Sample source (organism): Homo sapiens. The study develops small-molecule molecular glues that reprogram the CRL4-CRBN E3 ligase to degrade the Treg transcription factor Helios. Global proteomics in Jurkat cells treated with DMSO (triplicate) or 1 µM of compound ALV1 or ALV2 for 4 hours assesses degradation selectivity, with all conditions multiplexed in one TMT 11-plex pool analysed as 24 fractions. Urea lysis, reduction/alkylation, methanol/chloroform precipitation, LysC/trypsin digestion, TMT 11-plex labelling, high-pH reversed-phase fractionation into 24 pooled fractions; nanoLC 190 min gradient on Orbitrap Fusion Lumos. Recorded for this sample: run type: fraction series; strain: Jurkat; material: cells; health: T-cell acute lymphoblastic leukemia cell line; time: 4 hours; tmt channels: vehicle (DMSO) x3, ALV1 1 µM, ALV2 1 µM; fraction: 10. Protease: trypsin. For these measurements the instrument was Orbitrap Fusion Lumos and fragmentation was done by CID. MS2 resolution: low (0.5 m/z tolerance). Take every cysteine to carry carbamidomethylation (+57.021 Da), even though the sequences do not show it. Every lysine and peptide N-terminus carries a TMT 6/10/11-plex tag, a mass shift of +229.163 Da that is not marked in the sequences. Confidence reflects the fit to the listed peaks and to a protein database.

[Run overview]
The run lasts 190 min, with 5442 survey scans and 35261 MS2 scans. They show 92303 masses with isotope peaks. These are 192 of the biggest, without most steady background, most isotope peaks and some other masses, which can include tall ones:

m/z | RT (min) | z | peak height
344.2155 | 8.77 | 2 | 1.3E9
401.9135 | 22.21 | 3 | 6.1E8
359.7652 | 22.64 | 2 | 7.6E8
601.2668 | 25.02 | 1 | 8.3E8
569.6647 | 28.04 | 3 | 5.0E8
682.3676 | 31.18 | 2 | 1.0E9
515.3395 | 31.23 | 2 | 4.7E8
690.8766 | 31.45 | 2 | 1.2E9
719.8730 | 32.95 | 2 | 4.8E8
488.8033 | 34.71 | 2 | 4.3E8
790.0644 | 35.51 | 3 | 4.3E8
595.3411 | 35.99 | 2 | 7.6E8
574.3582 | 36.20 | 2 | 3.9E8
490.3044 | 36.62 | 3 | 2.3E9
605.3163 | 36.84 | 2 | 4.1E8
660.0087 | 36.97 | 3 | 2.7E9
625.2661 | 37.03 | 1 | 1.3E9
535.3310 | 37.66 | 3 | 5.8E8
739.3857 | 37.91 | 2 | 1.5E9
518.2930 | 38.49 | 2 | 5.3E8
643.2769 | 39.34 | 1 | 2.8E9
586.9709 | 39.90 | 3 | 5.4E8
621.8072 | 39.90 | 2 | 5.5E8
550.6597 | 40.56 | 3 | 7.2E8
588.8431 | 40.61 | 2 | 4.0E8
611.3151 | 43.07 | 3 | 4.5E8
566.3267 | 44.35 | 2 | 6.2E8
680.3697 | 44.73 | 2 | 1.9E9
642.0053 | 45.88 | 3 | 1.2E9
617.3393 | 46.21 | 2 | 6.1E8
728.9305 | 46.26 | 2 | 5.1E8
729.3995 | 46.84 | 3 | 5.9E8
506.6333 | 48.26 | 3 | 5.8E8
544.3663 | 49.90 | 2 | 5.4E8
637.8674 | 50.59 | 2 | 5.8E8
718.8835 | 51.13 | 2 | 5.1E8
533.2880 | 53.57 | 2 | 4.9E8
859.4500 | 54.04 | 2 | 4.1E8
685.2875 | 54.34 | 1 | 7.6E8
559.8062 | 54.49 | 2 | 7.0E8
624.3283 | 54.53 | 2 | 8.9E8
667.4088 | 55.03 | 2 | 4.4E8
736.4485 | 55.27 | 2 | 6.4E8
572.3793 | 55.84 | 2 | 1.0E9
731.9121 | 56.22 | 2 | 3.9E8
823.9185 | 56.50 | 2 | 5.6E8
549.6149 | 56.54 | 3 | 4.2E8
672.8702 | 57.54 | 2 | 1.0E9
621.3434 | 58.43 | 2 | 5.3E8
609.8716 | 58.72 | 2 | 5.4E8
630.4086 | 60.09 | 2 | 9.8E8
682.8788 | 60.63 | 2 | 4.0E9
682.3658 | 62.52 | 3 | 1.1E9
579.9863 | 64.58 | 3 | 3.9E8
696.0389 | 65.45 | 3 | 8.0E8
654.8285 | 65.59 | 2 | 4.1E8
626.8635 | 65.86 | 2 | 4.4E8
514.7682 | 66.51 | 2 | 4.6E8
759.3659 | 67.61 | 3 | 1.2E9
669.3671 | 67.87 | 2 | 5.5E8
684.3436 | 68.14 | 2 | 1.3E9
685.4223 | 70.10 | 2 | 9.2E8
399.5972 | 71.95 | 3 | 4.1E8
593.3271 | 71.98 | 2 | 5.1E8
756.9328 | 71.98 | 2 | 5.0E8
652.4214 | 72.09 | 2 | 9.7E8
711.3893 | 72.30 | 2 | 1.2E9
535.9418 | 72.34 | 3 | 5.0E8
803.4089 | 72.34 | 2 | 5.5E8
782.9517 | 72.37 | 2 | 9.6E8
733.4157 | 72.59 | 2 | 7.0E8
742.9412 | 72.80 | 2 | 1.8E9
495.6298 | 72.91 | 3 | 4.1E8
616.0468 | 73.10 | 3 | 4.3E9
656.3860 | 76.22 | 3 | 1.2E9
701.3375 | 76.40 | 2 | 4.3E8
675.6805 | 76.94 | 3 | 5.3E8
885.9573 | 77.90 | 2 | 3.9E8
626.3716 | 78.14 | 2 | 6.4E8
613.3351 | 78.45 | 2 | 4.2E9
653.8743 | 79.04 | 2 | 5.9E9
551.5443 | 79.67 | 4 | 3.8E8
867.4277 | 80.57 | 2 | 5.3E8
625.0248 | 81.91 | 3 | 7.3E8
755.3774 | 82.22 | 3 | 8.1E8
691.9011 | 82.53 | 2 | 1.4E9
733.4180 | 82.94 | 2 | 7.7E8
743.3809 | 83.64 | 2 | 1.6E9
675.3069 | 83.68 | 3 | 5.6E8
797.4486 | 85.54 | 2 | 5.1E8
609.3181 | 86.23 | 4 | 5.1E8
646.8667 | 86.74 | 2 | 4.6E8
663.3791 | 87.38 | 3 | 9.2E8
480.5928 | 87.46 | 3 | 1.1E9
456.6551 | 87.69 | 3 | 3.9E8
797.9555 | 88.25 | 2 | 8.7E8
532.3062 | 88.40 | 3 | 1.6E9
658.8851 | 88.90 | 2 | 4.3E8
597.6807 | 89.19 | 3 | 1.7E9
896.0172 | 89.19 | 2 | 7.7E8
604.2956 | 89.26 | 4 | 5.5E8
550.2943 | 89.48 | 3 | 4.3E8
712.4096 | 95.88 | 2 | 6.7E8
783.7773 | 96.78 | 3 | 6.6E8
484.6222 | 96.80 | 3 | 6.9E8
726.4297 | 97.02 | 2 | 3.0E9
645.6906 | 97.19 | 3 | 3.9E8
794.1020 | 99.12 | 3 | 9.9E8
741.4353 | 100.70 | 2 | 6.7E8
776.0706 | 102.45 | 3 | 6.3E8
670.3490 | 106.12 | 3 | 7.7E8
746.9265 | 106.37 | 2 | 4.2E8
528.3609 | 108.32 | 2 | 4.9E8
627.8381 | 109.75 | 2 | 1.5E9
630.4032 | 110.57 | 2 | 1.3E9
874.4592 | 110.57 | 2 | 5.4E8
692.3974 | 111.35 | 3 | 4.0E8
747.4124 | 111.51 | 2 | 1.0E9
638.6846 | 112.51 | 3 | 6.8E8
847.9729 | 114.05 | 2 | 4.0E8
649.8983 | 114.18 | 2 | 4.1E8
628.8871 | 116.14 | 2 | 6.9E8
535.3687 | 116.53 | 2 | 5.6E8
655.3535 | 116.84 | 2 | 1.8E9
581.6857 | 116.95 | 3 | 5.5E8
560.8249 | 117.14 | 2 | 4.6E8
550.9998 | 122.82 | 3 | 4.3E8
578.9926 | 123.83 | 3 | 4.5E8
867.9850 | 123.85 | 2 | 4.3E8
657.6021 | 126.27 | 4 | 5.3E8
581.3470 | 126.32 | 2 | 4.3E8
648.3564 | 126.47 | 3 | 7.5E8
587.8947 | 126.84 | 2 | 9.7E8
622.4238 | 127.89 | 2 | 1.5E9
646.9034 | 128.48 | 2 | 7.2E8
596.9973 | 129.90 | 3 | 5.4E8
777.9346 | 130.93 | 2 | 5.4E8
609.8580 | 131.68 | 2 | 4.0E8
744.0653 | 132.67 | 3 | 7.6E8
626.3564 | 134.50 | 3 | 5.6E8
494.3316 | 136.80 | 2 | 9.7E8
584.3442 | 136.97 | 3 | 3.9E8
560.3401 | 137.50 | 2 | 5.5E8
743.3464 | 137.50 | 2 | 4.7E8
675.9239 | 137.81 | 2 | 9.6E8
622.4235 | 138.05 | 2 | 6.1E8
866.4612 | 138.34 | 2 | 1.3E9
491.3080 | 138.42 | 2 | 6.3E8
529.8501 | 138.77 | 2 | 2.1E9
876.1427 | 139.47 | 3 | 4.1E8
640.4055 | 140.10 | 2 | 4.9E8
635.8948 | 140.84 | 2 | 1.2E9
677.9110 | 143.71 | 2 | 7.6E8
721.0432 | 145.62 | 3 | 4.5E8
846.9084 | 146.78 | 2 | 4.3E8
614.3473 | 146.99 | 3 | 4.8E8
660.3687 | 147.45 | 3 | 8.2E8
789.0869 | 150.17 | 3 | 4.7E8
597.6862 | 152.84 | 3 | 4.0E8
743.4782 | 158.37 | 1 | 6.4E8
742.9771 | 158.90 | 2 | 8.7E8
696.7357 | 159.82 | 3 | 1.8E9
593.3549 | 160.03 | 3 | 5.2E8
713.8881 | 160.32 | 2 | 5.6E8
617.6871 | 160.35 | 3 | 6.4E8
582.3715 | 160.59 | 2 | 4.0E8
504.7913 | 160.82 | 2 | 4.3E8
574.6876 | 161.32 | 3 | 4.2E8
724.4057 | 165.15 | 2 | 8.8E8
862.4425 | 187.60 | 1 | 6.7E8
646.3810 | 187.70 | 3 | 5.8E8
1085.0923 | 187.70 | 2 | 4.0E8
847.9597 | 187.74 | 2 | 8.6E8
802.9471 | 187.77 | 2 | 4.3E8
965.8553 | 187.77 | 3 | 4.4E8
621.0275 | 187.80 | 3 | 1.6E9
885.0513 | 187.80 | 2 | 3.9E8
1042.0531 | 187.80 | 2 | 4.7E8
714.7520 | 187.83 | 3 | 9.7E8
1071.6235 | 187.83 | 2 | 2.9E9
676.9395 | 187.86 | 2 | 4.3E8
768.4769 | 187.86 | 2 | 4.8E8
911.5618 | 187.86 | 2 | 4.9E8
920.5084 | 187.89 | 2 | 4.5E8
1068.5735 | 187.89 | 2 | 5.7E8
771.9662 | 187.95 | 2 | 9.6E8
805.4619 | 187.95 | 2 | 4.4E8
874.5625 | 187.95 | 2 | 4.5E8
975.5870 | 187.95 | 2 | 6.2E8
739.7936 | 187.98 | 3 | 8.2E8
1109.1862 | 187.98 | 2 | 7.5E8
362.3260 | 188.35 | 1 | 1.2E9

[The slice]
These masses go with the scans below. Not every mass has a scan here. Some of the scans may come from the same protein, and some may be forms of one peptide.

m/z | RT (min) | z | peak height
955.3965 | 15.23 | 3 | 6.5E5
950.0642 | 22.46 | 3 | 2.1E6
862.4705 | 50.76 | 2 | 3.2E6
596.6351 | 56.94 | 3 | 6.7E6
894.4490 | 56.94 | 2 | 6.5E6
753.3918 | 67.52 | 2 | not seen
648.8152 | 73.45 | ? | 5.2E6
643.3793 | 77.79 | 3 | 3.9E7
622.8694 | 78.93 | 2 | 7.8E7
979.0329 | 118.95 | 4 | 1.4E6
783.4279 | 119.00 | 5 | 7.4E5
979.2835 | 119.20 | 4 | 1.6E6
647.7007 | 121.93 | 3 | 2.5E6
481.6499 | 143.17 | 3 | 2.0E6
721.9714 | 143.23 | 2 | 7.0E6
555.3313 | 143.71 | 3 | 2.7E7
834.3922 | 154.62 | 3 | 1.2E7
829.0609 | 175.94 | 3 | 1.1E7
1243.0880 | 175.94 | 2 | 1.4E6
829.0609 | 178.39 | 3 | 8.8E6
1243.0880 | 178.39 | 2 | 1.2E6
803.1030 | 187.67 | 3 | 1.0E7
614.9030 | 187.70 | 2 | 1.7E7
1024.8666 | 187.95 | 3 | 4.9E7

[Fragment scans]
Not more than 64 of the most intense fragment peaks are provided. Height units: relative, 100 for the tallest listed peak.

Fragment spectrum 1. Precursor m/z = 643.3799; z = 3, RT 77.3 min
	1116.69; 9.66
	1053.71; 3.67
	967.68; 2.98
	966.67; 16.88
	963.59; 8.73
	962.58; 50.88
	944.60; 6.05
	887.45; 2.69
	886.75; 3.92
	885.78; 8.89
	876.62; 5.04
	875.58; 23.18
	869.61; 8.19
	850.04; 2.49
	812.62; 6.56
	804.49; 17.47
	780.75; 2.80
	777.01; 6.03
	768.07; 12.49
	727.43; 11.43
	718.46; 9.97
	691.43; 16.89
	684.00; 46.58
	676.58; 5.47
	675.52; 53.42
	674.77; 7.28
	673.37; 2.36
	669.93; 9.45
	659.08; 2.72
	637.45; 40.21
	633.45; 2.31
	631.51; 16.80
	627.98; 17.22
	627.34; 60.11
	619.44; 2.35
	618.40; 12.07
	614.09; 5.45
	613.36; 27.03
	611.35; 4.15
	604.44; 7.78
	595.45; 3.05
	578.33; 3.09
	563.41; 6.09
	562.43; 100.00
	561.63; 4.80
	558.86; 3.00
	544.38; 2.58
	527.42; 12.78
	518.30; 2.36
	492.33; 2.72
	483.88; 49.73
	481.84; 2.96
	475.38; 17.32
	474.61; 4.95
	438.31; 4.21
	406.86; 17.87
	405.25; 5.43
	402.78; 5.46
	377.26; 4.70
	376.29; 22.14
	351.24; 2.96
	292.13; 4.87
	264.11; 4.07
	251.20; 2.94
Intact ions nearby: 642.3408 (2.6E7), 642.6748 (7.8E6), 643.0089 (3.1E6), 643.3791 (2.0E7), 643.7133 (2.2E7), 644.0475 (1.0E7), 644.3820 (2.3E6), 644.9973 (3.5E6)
Matches: {"SSSSLLASPGHISVK": 0.99}
From: Extended synaptotagmin-2 (ESYT2, A0FGR8)
Assignments: 376.29: y1, 377.26: y1 isotope, 406.86: y5(2+), 438.31: b7(2+), 475.38: y2, 481.84: b8(2+), 483.88: y7(2+), 527.42: y8(2+), 544.38: y3-H2O, 558.86: b10(2+), 562.43: y3, 563.41: y3 isotope, 578.33: b4, 618.40: b11-H2O(2+), 627.34: b11(2+), 637.45: precursor-H2O(3+), 673.37: b5-H2O, 675.52: y4, 676.58: y4 isotope, 684.00: b12(2+), 691.43: b5, 718.46: b13-H2O(2+), 727.43: b13(2+), 768.07: b14-H2O(2+), 777.01: b14(2+), 804.49: b6, 812.62: y5, 869.61: y6, 875.58: b7, 876.62: b7 isotope, 944.60: b8-H2O, 962.58: b8, 963.59: b8 isotope, 966.67: y7, 967.68: y7 isotope, 1053.71: y8, 1116.69: b10

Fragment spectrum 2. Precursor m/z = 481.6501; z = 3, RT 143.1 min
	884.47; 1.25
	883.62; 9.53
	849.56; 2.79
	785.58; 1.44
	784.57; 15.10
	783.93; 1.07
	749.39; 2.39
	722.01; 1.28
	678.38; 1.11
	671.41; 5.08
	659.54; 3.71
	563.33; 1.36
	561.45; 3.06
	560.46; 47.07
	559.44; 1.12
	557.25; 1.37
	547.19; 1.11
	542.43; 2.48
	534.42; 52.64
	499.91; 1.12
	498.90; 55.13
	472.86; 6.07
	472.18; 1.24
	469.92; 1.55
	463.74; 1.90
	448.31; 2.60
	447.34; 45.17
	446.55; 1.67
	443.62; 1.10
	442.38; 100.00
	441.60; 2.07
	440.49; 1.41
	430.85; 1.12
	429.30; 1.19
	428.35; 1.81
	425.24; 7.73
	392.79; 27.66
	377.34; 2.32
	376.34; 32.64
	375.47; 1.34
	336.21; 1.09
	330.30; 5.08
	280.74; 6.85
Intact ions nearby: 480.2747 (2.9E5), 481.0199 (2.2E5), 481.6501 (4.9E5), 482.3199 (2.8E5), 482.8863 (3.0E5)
Matches: {"EVVNIVLAK": 0.99}
From: Ligand-dependent nuclear receptor-interacting factor 1 (LRIF1, Q5T3J3)
Assignments: 280.74: y3(2+), 330.30: y4(2+), 376.34: y1, 377.34: y1 isotope, 392.79: b5(2+), 442.38: b6(2+), 447.34: y2, 448.31: y2 isotope, 498.90: b7(2+), 534.42: b8(2+), 542.43: y3-H2O, 560.46: y3, 561.45: y3 isotope, 659.54: y4, 671.41: b4, 784.57: b5, 785.58: b5 isotope, 883.62: b6, 884.47: b6 isotope

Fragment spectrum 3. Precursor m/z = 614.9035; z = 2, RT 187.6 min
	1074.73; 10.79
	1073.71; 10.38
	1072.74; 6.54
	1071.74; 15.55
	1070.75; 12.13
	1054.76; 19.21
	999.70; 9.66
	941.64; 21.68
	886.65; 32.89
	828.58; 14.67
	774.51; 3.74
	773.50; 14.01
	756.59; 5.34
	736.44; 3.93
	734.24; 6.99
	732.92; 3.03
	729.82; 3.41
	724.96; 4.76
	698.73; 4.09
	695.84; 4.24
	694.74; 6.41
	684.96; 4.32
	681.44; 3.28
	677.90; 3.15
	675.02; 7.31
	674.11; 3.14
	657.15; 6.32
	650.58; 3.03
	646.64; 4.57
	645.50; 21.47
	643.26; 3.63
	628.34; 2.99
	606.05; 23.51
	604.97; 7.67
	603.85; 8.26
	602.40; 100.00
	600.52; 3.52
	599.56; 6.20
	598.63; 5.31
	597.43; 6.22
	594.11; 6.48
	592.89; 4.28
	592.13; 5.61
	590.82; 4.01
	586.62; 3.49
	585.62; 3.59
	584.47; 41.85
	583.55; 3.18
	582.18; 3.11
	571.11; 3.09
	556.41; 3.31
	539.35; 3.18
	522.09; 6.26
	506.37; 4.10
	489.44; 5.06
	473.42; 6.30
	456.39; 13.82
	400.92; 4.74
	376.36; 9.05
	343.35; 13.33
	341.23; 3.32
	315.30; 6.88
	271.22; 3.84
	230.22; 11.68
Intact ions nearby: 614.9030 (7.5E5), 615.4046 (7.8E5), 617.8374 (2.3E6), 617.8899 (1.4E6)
Matches: {"LLQPFLLR": 0.99}
From: Chromodomain-helicase-DNA-binding protein 1-like (CHD1L, Q86WJ1)
Assignments: 271.22: y2-NH3, 315.30: a1, 343.35: b1, 456.39: b2, 556.41: a3, 584.47: b3, 585.62: b3 isotope, 606.05: precursor-H2O(2+), 645.50: y5, 646.64: y5 isotope, 681.44: b4, 756.59: y6-NH3, 773.50: y6, 774.51: y6 isotope, 828.58: b5, 886.65: y7, 941.64: b6, 1054.76: b7

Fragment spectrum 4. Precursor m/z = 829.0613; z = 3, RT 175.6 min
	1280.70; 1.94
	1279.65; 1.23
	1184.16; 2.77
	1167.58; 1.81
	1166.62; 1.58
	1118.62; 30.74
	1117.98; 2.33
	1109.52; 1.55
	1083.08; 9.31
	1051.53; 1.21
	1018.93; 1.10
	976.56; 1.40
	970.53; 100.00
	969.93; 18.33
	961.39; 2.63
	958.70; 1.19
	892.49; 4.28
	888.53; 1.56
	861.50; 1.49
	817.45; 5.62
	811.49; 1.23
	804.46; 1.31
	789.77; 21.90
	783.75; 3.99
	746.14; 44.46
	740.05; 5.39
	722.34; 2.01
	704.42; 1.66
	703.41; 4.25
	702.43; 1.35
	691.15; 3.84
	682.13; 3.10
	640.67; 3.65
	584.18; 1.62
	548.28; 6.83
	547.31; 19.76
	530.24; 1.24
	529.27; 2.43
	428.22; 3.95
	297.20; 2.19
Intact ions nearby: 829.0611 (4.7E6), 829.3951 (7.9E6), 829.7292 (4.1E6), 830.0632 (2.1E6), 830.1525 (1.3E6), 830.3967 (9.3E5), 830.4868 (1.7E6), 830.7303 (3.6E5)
Matches: {"GWTQWYDLTEDGTRPQAMT": 0.99}
From: Extended synaptotagmin-2 (ESYT2, A0FGR8)
Assignments: 529.27: y5-H2O, 547.31: y5, 548.28: y5 isotope, 682.13: b9-H2O(2+), 691.15: b9(2+), 703.41: y6, 704.42: y6 isotope, 969.93: b14(2+), 1117.98: b17(2+)

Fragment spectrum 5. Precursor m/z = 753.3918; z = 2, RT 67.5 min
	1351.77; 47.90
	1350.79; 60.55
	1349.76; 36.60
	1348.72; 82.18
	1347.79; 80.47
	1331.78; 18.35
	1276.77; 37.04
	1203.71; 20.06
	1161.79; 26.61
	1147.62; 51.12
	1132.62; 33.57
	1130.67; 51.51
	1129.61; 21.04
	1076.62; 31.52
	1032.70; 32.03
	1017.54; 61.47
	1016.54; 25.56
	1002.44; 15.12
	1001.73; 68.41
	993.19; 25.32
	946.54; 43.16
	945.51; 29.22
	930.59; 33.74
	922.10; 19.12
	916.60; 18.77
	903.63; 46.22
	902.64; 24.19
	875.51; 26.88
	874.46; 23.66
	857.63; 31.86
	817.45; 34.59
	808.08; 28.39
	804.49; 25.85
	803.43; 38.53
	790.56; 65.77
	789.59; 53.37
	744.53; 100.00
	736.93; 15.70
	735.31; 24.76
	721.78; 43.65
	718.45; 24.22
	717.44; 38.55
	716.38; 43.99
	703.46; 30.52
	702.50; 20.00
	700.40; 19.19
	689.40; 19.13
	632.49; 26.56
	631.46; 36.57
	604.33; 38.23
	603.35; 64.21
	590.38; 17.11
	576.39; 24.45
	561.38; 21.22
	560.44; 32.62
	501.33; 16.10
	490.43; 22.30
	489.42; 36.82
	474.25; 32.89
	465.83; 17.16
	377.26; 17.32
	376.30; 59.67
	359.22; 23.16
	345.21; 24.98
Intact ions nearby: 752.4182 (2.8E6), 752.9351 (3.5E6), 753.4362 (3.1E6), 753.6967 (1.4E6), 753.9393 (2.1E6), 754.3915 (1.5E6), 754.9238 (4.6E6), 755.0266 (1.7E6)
Matches: {"EACLNIAMAQR": 0.99}
From: DDB1- and CUL4-associated factor 5 (DCAF5, Q96JK2)
Assignments: 345.21: y6(2+), 359.22: b1, 576.39: y5, 590.38: b3, 689.40: y6, 703.46: b4, 744.53: precursor-H2O(2+), 803.43: y7, 804.49: y7 isotope, 817.45: b5, 916.60: y8, 930.59: b6, 1001.73: b7, 1076.62: y9, 1132.62: b8, 1147.62: y10, 1203.71: b9, 1331.78: b10

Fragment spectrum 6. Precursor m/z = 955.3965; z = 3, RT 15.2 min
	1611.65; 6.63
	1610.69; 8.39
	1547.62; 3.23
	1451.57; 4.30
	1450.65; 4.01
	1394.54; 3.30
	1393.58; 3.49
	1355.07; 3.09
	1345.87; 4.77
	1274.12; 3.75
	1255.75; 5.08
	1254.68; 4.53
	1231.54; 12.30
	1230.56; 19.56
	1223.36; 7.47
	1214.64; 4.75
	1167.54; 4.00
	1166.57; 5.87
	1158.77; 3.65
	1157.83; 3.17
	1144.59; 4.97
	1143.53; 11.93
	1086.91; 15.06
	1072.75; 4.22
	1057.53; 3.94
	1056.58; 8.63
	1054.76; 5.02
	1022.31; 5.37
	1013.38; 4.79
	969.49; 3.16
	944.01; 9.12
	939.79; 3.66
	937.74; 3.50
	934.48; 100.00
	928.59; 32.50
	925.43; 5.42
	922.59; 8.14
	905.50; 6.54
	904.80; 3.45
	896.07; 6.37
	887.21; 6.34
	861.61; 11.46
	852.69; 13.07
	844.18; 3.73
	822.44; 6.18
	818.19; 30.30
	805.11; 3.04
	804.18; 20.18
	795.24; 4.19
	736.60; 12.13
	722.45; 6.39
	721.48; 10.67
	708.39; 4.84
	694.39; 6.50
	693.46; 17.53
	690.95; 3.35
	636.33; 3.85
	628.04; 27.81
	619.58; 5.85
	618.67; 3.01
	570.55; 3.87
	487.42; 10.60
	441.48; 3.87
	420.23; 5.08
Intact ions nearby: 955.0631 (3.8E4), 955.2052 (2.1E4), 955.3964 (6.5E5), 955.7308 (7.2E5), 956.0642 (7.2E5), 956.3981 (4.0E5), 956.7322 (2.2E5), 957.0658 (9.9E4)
Matches: {"GLSPHCNGSDCGYSSSM(+15.99)EGSETGSR": 0.99}
From: Gametogenetin-binding protein 2 (GGNBP2, Q9H3C7)
Assignments: 420.23: y4, 441.48: b6(2+), 487.42: b3, 570.55: b9(2+), 628.04: b10(2+), 636.33: y6, 693.46: y7 or a5, 721.48: b5, 722.45: b5 isotope, 736.60: b12(2+), 818.19: b13(2+), 822.44: y8, 852.69: b14-H2O(2+), 861.61: b14(2+), 969.49: y9, 1056.58: y10, 1057.53: y10 isotope, 1086.91: b18(2+), 1143.53: y11, 1144.59: y11 isotope, 1158.77: b20(2+), 1230.56: y12, 1231.54: y12 isotope, 1254.68: b10, 1393.58: y13, 1394.54: y13 isotope, 1450.65: y14, 1451.57: y14 isotope, 1610.69: y15, 1611.65: y15 isotope

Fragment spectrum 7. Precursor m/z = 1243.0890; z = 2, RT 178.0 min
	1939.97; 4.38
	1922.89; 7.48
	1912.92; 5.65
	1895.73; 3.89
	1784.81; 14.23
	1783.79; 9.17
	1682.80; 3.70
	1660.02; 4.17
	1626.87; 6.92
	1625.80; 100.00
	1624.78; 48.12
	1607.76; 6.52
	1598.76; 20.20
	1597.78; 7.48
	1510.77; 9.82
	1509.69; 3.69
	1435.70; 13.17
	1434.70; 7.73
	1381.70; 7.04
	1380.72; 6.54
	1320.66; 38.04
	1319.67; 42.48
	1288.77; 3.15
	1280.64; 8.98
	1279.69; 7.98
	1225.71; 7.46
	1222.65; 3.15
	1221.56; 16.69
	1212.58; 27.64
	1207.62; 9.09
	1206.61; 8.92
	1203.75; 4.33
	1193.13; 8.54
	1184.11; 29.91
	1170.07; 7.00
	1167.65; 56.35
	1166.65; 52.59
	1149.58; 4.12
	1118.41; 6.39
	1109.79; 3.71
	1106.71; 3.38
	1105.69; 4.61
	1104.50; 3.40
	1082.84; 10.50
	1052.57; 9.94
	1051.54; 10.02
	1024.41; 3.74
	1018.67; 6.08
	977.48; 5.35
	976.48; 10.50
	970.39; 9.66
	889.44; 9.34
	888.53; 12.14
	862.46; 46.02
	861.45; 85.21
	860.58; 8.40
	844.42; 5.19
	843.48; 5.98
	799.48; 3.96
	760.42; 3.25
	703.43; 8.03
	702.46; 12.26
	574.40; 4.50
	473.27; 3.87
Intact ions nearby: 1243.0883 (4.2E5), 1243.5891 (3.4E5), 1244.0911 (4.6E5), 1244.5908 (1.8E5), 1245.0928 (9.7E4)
Matches: {"GWTQWYDLTEDGTRPQAMT": 0.99}
From: Extended synaptotagmin-2 (ESYT2, A0FGR8)
Assignments: 473.27: b2, 574.40: b3, 702.46: b4, 799.48: y14(2+), 843.48: y8-H2O, 860.58: a5, 861.45: y8, 862.46: y8 isotope, 888.53: b5, 976.48: y9, 977.48: y9 isotope, 1051.54: b6, 1082.84: b16(2+), 1149.58: b7-NH3, 1166.65: b7, 1206.61: y11, 1279.69: b8, 1319.67: y12, 1320.66: y12 isotope, 1380.72: b9, 1381.70: b9 isotope, 1434.70: y13, 1509.69: b10, 1597.78: y14, 1607.76: b11-NH3, 1624.78: b11, 1783.79: y15

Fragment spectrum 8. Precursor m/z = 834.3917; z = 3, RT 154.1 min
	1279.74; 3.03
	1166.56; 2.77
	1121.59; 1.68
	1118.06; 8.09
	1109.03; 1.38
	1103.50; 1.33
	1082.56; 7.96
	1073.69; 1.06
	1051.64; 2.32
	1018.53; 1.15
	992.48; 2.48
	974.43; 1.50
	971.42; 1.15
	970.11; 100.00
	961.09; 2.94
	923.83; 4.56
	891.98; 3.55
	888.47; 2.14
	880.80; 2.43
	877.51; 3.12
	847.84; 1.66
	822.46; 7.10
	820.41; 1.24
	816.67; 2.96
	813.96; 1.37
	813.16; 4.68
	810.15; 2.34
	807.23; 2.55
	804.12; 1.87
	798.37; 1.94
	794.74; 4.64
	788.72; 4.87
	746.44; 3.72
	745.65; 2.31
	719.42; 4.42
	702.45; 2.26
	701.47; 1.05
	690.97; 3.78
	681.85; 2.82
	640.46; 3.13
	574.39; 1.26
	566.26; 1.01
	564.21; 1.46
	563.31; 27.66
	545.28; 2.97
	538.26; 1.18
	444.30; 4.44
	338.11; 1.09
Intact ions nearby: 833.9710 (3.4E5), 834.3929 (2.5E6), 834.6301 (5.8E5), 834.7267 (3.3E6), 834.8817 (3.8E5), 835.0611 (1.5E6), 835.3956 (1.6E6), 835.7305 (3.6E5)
Compared with scan 7, the neutral mass is about 15.99 Da heavier. Shared peaks include that scan's b3, b4, b5, b6, b7, b8 and b16(2+). Shifted by that mass: that scan's y8 to 877.51, y9 to 992.48.
Matches: {"GWTQWYDLTEDGTRPQAM(+15.99)T": 0.99}
From: Extended synaptotagmin-2 (ESYT2, A0FGR8)
Assignments: 545.28: y5-H2O, 563.31: y5, 564.21: y5 isotope, 574.39: b3, 681.85: b9-H2O(2+), 690.97: b9(2+), 702.45: b4, 719.42: y6, 746.44: b10-H2O(2+), 813.16: b11(2+), 877.51: y8, 888.47: b5, 961.09: b14-H2O(2+), 970.11: b14(2+), 992.48: y9, 1051.64: b6, 1082.56: b16(2+), 1118.06: b17(2+), 1121.59: y10, 1166.56: b7, 1279.74: b8

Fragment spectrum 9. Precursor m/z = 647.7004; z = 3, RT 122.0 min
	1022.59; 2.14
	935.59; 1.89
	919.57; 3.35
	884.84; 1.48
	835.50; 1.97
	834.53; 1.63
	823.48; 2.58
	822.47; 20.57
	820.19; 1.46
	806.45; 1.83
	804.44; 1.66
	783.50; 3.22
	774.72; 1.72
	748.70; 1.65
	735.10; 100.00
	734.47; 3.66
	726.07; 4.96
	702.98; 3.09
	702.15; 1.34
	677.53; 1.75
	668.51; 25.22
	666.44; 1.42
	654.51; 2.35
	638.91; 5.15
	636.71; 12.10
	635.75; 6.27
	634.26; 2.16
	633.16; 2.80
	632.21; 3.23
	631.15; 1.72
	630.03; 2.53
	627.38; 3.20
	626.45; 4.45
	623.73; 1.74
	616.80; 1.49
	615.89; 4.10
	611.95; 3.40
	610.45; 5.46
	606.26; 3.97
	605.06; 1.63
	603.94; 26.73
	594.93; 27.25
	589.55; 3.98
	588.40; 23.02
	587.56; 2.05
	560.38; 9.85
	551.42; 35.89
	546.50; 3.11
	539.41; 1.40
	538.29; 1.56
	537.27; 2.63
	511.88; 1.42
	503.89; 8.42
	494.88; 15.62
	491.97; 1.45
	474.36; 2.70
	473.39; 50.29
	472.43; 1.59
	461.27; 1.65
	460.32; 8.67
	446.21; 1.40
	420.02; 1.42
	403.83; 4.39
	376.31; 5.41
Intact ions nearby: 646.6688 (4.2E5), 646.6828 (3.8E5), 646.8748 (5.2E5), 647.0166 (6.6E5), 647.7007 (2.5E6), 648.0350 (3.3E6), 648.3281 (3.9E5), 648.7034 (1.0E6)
Matches: {"GHDAPVLSLSFDPK": 0.99}
From: WD repeat and HMG-box DNA-binding protein 1 (WDHD1, O75717)
Assignments: 376.31: y1, 403.83: b6(2+), 460.32: b7(2+), 473.39: y2, 474.36: y2 isotope, 494.88: b8-H2O(2+), 503.89: b8(2+), 551.42: b9-H2O(2+), 560.38: b9(2+), 588.40: y3, 589.55: y3 isotope, 594.93: b10-H2O(2+), 603.94: b10(2+), 610.45: b4, 668.51: b11-H2O(2+), 735.10: b12(2+), 783.50: b13(2+), 822.47: y5, 823.48: y5 isotope, 919.57: b7, 1022.59: y7

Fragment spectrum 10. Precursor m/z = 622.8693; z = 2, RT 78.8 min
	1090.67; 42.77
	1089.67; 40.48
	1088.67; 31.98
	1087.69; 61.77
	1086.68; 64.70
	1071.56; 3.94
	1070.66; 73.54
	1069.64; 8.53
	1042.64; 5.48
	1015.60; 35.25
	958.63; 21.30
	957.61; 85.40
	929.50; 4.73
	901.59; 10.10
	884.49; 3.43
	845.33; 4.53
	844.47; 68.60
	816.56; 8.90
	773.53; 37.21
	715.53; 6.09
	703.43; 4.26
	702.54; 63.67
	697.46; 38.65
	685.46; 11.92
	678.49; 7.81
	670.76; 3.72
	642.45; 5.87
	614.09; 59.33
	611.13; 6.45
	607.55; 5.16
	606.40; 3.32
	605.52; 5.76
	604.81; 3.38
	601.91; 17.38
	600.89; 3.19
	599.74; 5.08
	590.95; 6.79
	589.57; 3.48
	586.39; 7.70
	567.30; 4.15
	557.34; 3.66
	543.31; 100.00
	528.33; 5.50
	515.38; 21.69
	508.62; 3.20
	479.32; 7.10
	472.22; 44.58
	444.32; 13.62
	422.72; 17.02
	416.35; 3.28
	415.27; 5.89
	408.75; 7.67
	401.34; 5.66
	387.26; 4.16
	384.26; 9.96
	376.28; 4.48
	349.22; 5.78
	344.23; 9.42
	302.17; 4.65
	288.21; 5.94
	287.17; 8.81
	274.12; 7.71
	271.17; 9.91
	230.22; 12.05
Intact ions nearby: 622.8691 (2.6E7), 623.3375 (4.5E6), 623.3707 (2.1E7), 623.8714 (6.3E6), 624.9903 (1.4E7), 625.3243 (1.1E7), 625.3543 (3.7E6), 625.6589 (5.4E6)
Matches: {"GGQAPGFLLR": 0.99}
From: Chromodomain-helicase-DNA-binding protein 1-like (CHD1L, Q86WJ1)
Assignments: 271.17: y2-NH3, 287.17: b1, 344.23: b2, 384.26: y3-NH3, 387.26: y7(2+), 401.34: y3, 444.32: a3, 472.22: b3, 515.38: a4, 543.31: b4, 605.52: y5, 614.09: precursor-H2O(2+), 685.46: y6-NH3, 697.46: b6, 702.54: y6, 703.43: y6 isotope, 773.53: y7, 816.56: a7, 844.47: b7, 845.33: b7 isotope, 884.49: y8-NH3, 901.59: y8, 957.61: b8, 958.63: y9, 1042.64: a9, 1070.66: b9, 1071.56: b9 isotope

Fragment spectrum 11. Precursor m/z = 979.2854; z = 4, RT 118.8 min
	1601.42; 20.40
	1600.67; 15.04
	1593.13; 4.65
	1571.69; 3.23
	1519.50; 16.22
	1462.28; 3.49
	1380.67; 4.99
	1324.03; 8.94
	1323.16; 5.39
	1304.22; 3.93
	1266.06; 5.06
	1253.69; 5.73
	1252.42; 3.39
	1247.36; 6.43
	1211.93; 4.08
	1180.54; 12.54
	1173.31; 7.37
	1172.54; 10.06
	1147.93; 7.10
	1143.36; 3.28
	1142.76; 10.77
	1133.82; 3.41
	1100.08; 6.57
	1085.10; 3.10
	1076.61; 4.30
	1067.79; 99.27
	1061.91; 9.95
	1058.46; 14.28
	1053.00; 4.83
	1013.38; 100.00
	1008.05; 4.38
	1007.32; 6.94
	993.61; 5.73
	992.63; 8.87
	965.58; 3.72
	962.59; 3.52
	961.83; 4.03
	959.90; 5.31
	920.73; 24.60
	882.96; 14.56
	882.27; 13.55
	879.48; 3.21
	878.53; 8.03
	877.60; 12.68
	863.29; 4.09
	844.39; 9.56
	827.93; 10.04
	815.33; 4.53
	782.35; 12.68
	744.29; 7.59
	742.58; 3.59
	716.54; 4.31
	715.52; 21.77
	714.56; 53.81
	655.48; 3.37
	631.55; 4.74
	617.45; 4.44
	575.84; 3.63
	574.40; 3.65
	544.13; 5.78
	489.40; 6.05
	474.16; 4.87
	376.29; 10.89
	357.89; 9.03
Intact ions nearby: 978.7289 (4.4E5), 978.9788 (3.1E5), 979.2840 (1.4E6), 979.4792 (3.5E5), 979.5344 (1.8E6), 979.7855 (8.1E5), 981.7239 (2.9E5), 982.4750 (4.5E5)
Matches: {"EDKPSAPIKPTNTYIGEDNYDYPQIK with an M+1 precursor": 0.50, "EDKPSAPIKPTN(+0.98)TYIGEDNYDYPQIK": 0.35, "EDKPSAPIKPTNTYIGEDN(+0.98)YDYPQIK": 0.05}
A deamidated peptide is hard to tell from a heavier isotope of the unmodified one.
From: DDB1- and CUL4-associated factor 5 (DCAF5, Q96JK2)
Assignments under the best match: 357.89: y4(2+), 376.29: y1, 474.16: b2, 489.40: y2, 617.45: y3, 714.56: y4, 715.52: y4 isotope, 827.93: b9(2+), 877.60: y5, 878.53: y5 isotope, 882.27: b18(3+), 965.58: y14-H2O(2+), 992.63: y6, 993.61: y6 isotope, 1172.54: b15(2+), 1600.67: b22(2+)

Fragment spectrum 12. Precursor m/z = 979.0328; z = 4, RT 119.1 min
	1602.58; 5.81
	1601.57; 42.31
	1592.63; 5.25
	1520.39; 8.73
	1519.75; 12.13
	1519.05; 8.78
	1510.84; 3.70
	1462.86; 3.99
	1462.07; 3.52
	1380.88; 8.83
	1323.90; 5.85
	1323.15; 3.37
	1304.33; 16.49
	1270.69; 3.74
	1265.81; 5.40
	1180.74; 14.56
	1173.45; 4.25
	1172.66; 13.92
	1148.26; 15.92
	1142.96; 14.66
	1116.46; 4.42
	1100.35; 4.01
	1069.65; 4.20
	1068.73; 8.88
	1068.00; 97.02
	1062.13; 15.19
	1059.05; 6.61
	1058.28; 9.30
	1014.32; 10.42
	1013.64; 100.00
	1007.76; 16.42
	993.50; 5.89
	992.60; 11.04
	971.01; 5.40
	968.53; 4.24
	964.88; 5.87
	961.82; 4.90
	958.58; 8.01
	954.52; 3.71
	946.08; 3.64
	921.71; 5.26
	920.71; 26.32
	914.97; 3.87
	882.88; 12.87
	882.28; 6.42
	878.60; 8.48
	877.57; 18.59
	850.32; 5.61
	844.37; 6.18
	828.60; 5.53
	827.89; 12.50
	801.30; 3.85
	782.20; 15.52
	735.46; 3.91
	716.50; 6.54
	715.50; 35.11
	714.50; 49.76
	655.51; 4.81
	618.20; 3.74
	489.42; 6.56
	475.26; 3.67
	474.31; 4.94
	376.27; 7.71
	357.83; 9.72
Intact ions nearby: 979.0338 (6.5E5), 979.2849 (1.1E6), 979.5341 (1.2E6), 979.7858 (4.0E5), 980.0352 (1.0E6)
Matches: {"EDKPSAPIKPTNTYIGEDNYDYPQIK": 0.90}
From: DDB1- and CUL4-associated factor 5 (DCAF5, Q96JK2)
Assignments: 357.83: y4(2+), 376.27: y1, 474.31: b2, 489.42: y2, 714.50: y4, 782.20: b15(3+), 827.89: b9(2+), 877.57: y5, 878.60: y5 isotope, 992.60: y6, 993.50: y6 isotope, 1068.73: b6-H2O, 1172.66: b15(2+), 1519.05: b21(2+)

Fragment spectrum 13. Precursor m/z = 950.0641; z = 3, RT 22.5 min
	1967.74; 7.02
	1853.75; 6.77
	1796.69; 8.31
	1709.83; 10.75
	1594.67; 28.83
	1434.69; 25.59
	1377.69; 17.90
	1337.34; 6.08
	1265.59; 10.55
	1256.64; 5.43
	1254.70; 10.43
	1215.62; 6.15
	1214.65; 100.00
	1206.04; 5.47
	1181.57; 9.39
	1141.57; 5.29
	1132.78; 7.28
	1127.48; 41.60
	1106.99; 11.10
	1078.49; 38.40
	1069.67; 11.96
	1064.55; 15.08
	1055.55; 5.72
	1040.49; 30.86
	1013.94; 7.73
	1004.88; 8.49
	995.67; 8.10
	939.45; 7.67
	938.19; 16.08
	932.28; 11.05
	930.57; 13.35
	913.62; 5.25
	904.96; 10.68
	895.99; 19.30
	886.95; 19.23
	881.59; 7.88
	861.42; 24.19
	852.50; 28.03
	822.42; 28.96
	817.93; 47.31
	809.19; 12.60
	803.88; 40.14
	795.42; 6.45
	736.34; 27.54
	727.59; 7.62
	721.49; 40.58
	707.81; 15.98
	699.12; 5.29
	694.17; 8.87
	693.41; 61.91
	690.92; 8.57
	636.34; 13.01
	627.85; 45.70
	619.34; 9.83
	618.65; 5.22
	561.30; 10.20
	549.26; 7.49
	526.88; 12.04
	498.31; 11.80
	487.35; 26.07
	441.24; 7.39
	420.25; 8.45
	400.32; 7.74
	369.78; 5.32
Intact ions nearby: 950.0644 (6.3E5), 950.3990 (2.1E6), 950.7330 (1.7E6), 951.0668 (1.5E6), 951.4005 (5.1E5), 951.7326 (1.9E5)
Against scan 6, the neutral mass is about 16.00 Da lighter. The peaks in common include scan 6's b10, b10(2+), b12(2+), b13(2+), b14(2+), y4, y6 and y8. Shifted by that mass, divided by the ion's charge: scan 6's b18(2+) to 1078.49, y10 to 1040.49, y11 to 1127.48, y12 to 1214.65, y13 to 1377.69.
Matches: {"GLSPHCNGSDCGYSSSMEGSETGSR": 0.99}
From: Gametogenetin-binding protein 2 (GGNBP2, Q9H3C7)
Assignments: 400.32: b2, 420.25: y4, 441.24: b6(2+), 487.35: b3, 498.31: b7(2+), 526.88: b8(2+), 549.26: y5, 619.34: y6-NH3, 627.85: b10(2+), 636.34: y6, 693.41: y7, 707.81: b11(2+), 721.49: b5, 727.59: b12-H2O(2+), 736.34: b12(2+), 817.93: b13(2+), 822.42: y8, 852.50: b14-H2O(2+), 861.42: b14(2+), 881.59: b6, 895.99: b15-H2O(2+), 904.96: b15(2+), 939.45: b16-H2O(2+), 995.67: b7, 1004.88: b17-H2O(2+), 1013.94: b17(2+), 1040.49: y10, 1055.55: y20-H2O(2+), 1064.55: y20(2+), 1069.67: b18-H2O(2+), 1078.49: b18(2+), 1106.99: b19(2+), 1127.48: y11, 1132.78: y21(2+), 1141.57: b20-H2O(2+), 1181.57: y22(2+), 1206.04: b21-H2O(2+), 1214.65: y12, 1215.62: y12 isotope, 1254.70: b10, 1256.64: b22-H2O(2+), 1265.59: b22(2+), 1377.69: y13, 1434.69: y14, 1594.67: y15, 1709.83: y16, 1796.69: y17, 1853.75: y18, 1967.74: y19

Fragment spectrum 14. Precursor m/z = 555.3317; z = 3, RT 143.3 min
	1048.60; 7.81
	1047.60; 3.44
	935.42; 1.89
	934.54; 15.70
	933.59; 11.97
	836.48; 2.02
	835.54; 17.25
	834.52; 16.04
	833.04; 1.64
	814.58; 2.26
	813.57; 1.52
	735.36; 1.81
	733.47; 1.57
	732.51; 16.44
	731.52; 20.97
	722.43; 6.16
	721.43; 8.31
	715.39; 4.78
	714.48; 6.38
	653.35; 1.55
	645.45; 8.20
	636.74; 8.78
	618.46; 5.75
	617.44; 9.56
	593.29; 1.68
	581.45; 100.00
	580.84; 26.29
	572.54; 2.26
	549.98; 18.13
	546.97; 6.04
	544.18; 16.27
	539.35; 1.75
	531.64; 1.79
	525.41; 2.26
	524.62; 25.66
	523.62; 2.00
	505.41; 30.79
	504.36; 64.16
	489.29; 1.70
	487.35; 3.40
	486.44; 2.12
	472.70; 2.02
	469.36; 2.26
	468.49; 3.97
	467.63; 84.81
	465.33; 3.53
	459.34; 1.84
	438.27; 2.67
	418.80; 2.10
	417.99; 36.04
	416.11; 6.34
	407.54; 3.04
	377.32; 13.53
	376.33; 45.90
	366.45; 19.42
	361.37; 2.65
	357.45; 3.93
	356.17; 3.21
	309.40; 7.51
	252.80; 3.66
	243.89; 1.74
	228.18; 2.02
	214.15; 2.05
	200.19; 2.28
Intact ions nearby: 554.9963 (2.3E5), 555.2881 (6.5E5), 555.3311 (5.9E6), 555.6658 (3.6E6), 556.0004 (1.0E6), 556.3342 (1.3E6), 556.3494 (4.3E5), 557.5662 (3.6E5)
Matches: {"SFEQLVNLQK": 0.99}
From: Chromodomain-helicase-DNA-binding protein 1-like (CHD1L, Q86WJ1)
Assignments: 252.80: y2(2+), 309.40: y3(2+), 366.45: y4(2+), 376.33: y1, 377.32: y1 isotope, 417.99: b5(2+), 467.63: b6(2+), 486.44: y2-H2O, 487.35: y2-NH3, 504.36: y2, 524.62: b7(2+), 580.84: b8(2+), 617.44: y3, 714.48: y4-NH3, 721.43: b4, 731.52: y4, 834.52: b5, 933.59: b6, 1047.60: b7

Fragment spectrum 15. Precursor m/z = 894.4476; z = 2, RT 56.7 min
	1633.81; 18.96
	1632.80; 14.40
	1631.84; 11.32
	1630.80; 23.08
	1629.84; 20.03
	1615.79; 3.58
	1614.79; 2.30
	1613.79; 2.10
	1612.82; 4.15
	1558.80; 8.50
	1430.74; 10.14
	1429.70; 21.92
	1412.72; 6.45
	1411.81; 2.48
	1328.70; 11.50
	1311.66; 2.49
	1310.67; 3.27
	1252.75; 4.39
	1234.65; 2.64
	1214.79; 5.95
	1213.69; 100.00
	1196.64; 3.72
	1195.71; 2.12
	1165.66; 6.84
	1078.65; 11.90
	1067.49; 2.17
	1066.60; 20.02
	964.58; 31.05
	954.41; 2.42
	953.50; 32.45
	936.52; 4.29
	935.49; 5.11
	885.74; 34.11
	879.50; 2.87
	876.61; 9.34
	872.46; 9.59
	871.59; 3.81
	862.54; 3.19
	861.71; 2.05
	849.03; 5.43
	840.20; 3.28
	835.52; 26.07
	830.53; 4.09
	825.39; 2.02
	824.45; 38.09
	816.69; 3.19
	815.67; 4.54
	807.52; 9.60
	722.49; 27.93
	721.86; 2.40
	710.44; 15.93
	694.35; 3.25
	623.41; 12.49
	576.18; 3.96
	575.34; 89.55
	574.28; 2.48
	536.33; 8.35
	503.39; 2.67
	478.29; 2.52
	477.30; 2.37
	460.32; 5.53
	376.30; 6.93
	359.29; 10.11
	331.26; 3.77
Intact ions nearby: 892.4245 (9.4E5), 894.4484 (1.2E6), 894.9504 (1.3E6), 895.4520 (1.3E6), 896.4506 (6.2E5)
Matches: {"ETDFIENSSCK": 0.99}
From: Gametogenetin-binding protein 2 (GGNBP2, Q9H3C7)
Assignments: 331.26: a1, 359.29: b1, 376.30: y1, 460.32: b2, 477.30: y6(2+), 536.33: y2, 575.34: b3, 576.18: b3 isotope, 623.41: y3, 694.35: a4, 710.44: y4, 722.49: b4, 807.52: a5 or y5-NH3, 824.45: y5, 825.39: y5 isotope, 835.52: b5, 885.74: precursor-H2O(2+), 935.49: y6-H2O, 953.50: y6, 954.41: y6 isotope, 964.58: b6, 1066.60: y7, 1067.49: y7 isotope, 1078.65: b7, 1165.66: b8, 1195.71: y8-H2O, 1196.64: y8-NH3, 1213.69: y8, 1214.79: y8 isotope, 1234.65: b9-H2O, 1252.75: b9, 1310.67: y9-H2O, 1328.70: y9, 1411.81: y10-H2O, 1429.70: y10, 1430.74: y10 isotope

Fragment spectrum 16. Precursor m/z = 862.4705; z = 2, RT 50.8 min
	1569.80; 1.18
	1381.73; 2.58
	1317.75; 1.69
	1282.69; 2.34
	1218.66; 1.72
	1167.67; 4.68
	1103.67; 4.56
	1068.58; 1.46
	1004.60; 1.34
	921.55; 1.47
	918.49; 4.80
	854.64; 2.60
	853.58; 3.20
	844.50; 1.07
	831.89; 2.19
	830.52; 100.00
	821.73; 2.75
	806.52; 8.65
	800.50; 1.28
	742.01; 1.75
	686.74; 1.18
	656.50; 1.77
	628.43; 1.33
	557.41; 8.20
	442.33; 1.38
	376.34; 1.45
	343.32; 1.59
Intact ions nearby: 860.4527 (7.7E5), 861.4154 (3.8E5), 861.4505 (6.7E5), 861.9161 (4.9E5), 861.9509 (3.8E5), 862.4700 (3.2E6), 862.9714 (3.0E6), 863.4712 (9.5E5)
Matches: {"IVDVM(+15.99)DSSQQK": 0.99}
From: WD repeat and HMG-box DNA-binding protein 1 (WDHD1, O75717)
Assignments: 343.32: b1, 376.34: y1, 442.33: b2, 557.41: b3, 656.50: b4, 806.52: y5, 853.58: precursor-H2O(2+), 918.49: b6, 1167.67: y8, 1282.69: y9, 1381.73: y10

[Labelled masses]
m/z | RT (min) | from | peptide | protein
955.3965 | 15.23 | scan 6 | GLSPHCNGSDCGYSSSM(+15.99)EGSETGSR | GGNBP2
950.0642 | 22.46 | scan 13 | GLSPHCNGSDCGYSSSMEGSETGSR | GGNBP2
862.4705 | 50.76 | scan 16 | IVDVM(+15.99)DSSQQK | WDHD1
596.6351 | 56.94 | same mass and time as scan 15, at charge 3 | ETDFIENSSCK | GGNBP2
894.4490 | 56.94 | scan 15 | ETDFIENSSCK | GGNBP2
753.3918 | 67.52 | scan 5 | EACLNIAMAQR | DCAF5
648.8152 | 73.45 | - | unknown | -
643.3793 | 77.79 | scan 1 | SSSSLLASPGHISVK | ESYT2
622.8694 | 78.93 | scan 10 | GGQAPGFLLR | CHD1L
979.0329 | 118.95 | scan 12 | EDKPSAPIKPTNTYIGEDNYDYPQIK | DCAF5
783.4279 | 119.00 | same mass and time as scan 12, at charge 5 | EDKPSAPIKPTNTYIGEDNYDYPQIK | DCAF5
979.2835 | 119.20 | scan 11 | EDKPSAPIKPTNTYIGEDNYDYPQIK with an M+1 precursor (uncertain) | DCAF5
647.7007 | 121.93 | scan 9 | GHDAPVLSLSFDPK | WDHD1
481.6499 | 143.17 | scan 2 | EVVNIVLAK | LRIF1
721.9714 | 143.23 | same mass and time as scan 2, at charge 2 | EVVNIVLAK | LRIF1
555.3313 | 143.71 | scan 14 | SFEQLVNLQK | CHD1L
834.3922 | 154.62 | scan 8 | GWTQWYDLTEDGTRPQAM(+15.99)T | ESYT2
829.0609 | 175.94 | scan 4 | GWTQWYDLTEDGTRPQAMT | ESYT2
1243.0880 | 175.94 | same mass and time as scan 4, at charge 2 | GWTQWYDLTEDGTRPQAMT | ESYT2
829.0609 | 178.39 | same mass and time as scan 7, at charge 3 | GWTQWYDLTEDGTRPQAMT | ESYT2
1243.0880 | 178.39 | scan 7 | GWTQWYDLTEDGTRPQAMT | ESYT2
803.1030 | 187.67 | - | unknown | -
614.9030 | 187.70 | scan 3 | LLQPFLLR | CHD1L
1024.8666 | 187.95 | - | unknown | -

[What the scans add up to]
- Scans 1, 4, 7 and 8: 2 peptides of Extended synaptotagmin-2 (ESYT2, A0FGR8). These scans cover residues 736-750 and 903-921 of its 921 residues.
- Scans 3, 10 and 14: 3 peptides of Chromodomain-helicase-DNA-binding protein 1-like (CHD1L, Q86WJ1). These scans cover residues 10-19, 253-260 and 591-600 of its 897 residues.
- Scans 5, 11 and 12: 2 peptides of DDB1- and CUL4-associated factor 5 (DCAF5, Q96JK2). These scans cover residues 596-621 and 709-719 of its 942 residues.
- Scans 6, 13 and 15: 2 peptides of Gametogenetin-binding protein 2 (GGNBP2, Q9H3C7). These scans cover residues 406-416 and 456-480 of its 697 residues.
- Scans 9 and 16: 2 peptides of WD repeat and HMG-box DNA-binding protein 1 (WDHD1, O75717). These scans cover residues 120-130 and 134-147 of its 1129 residues.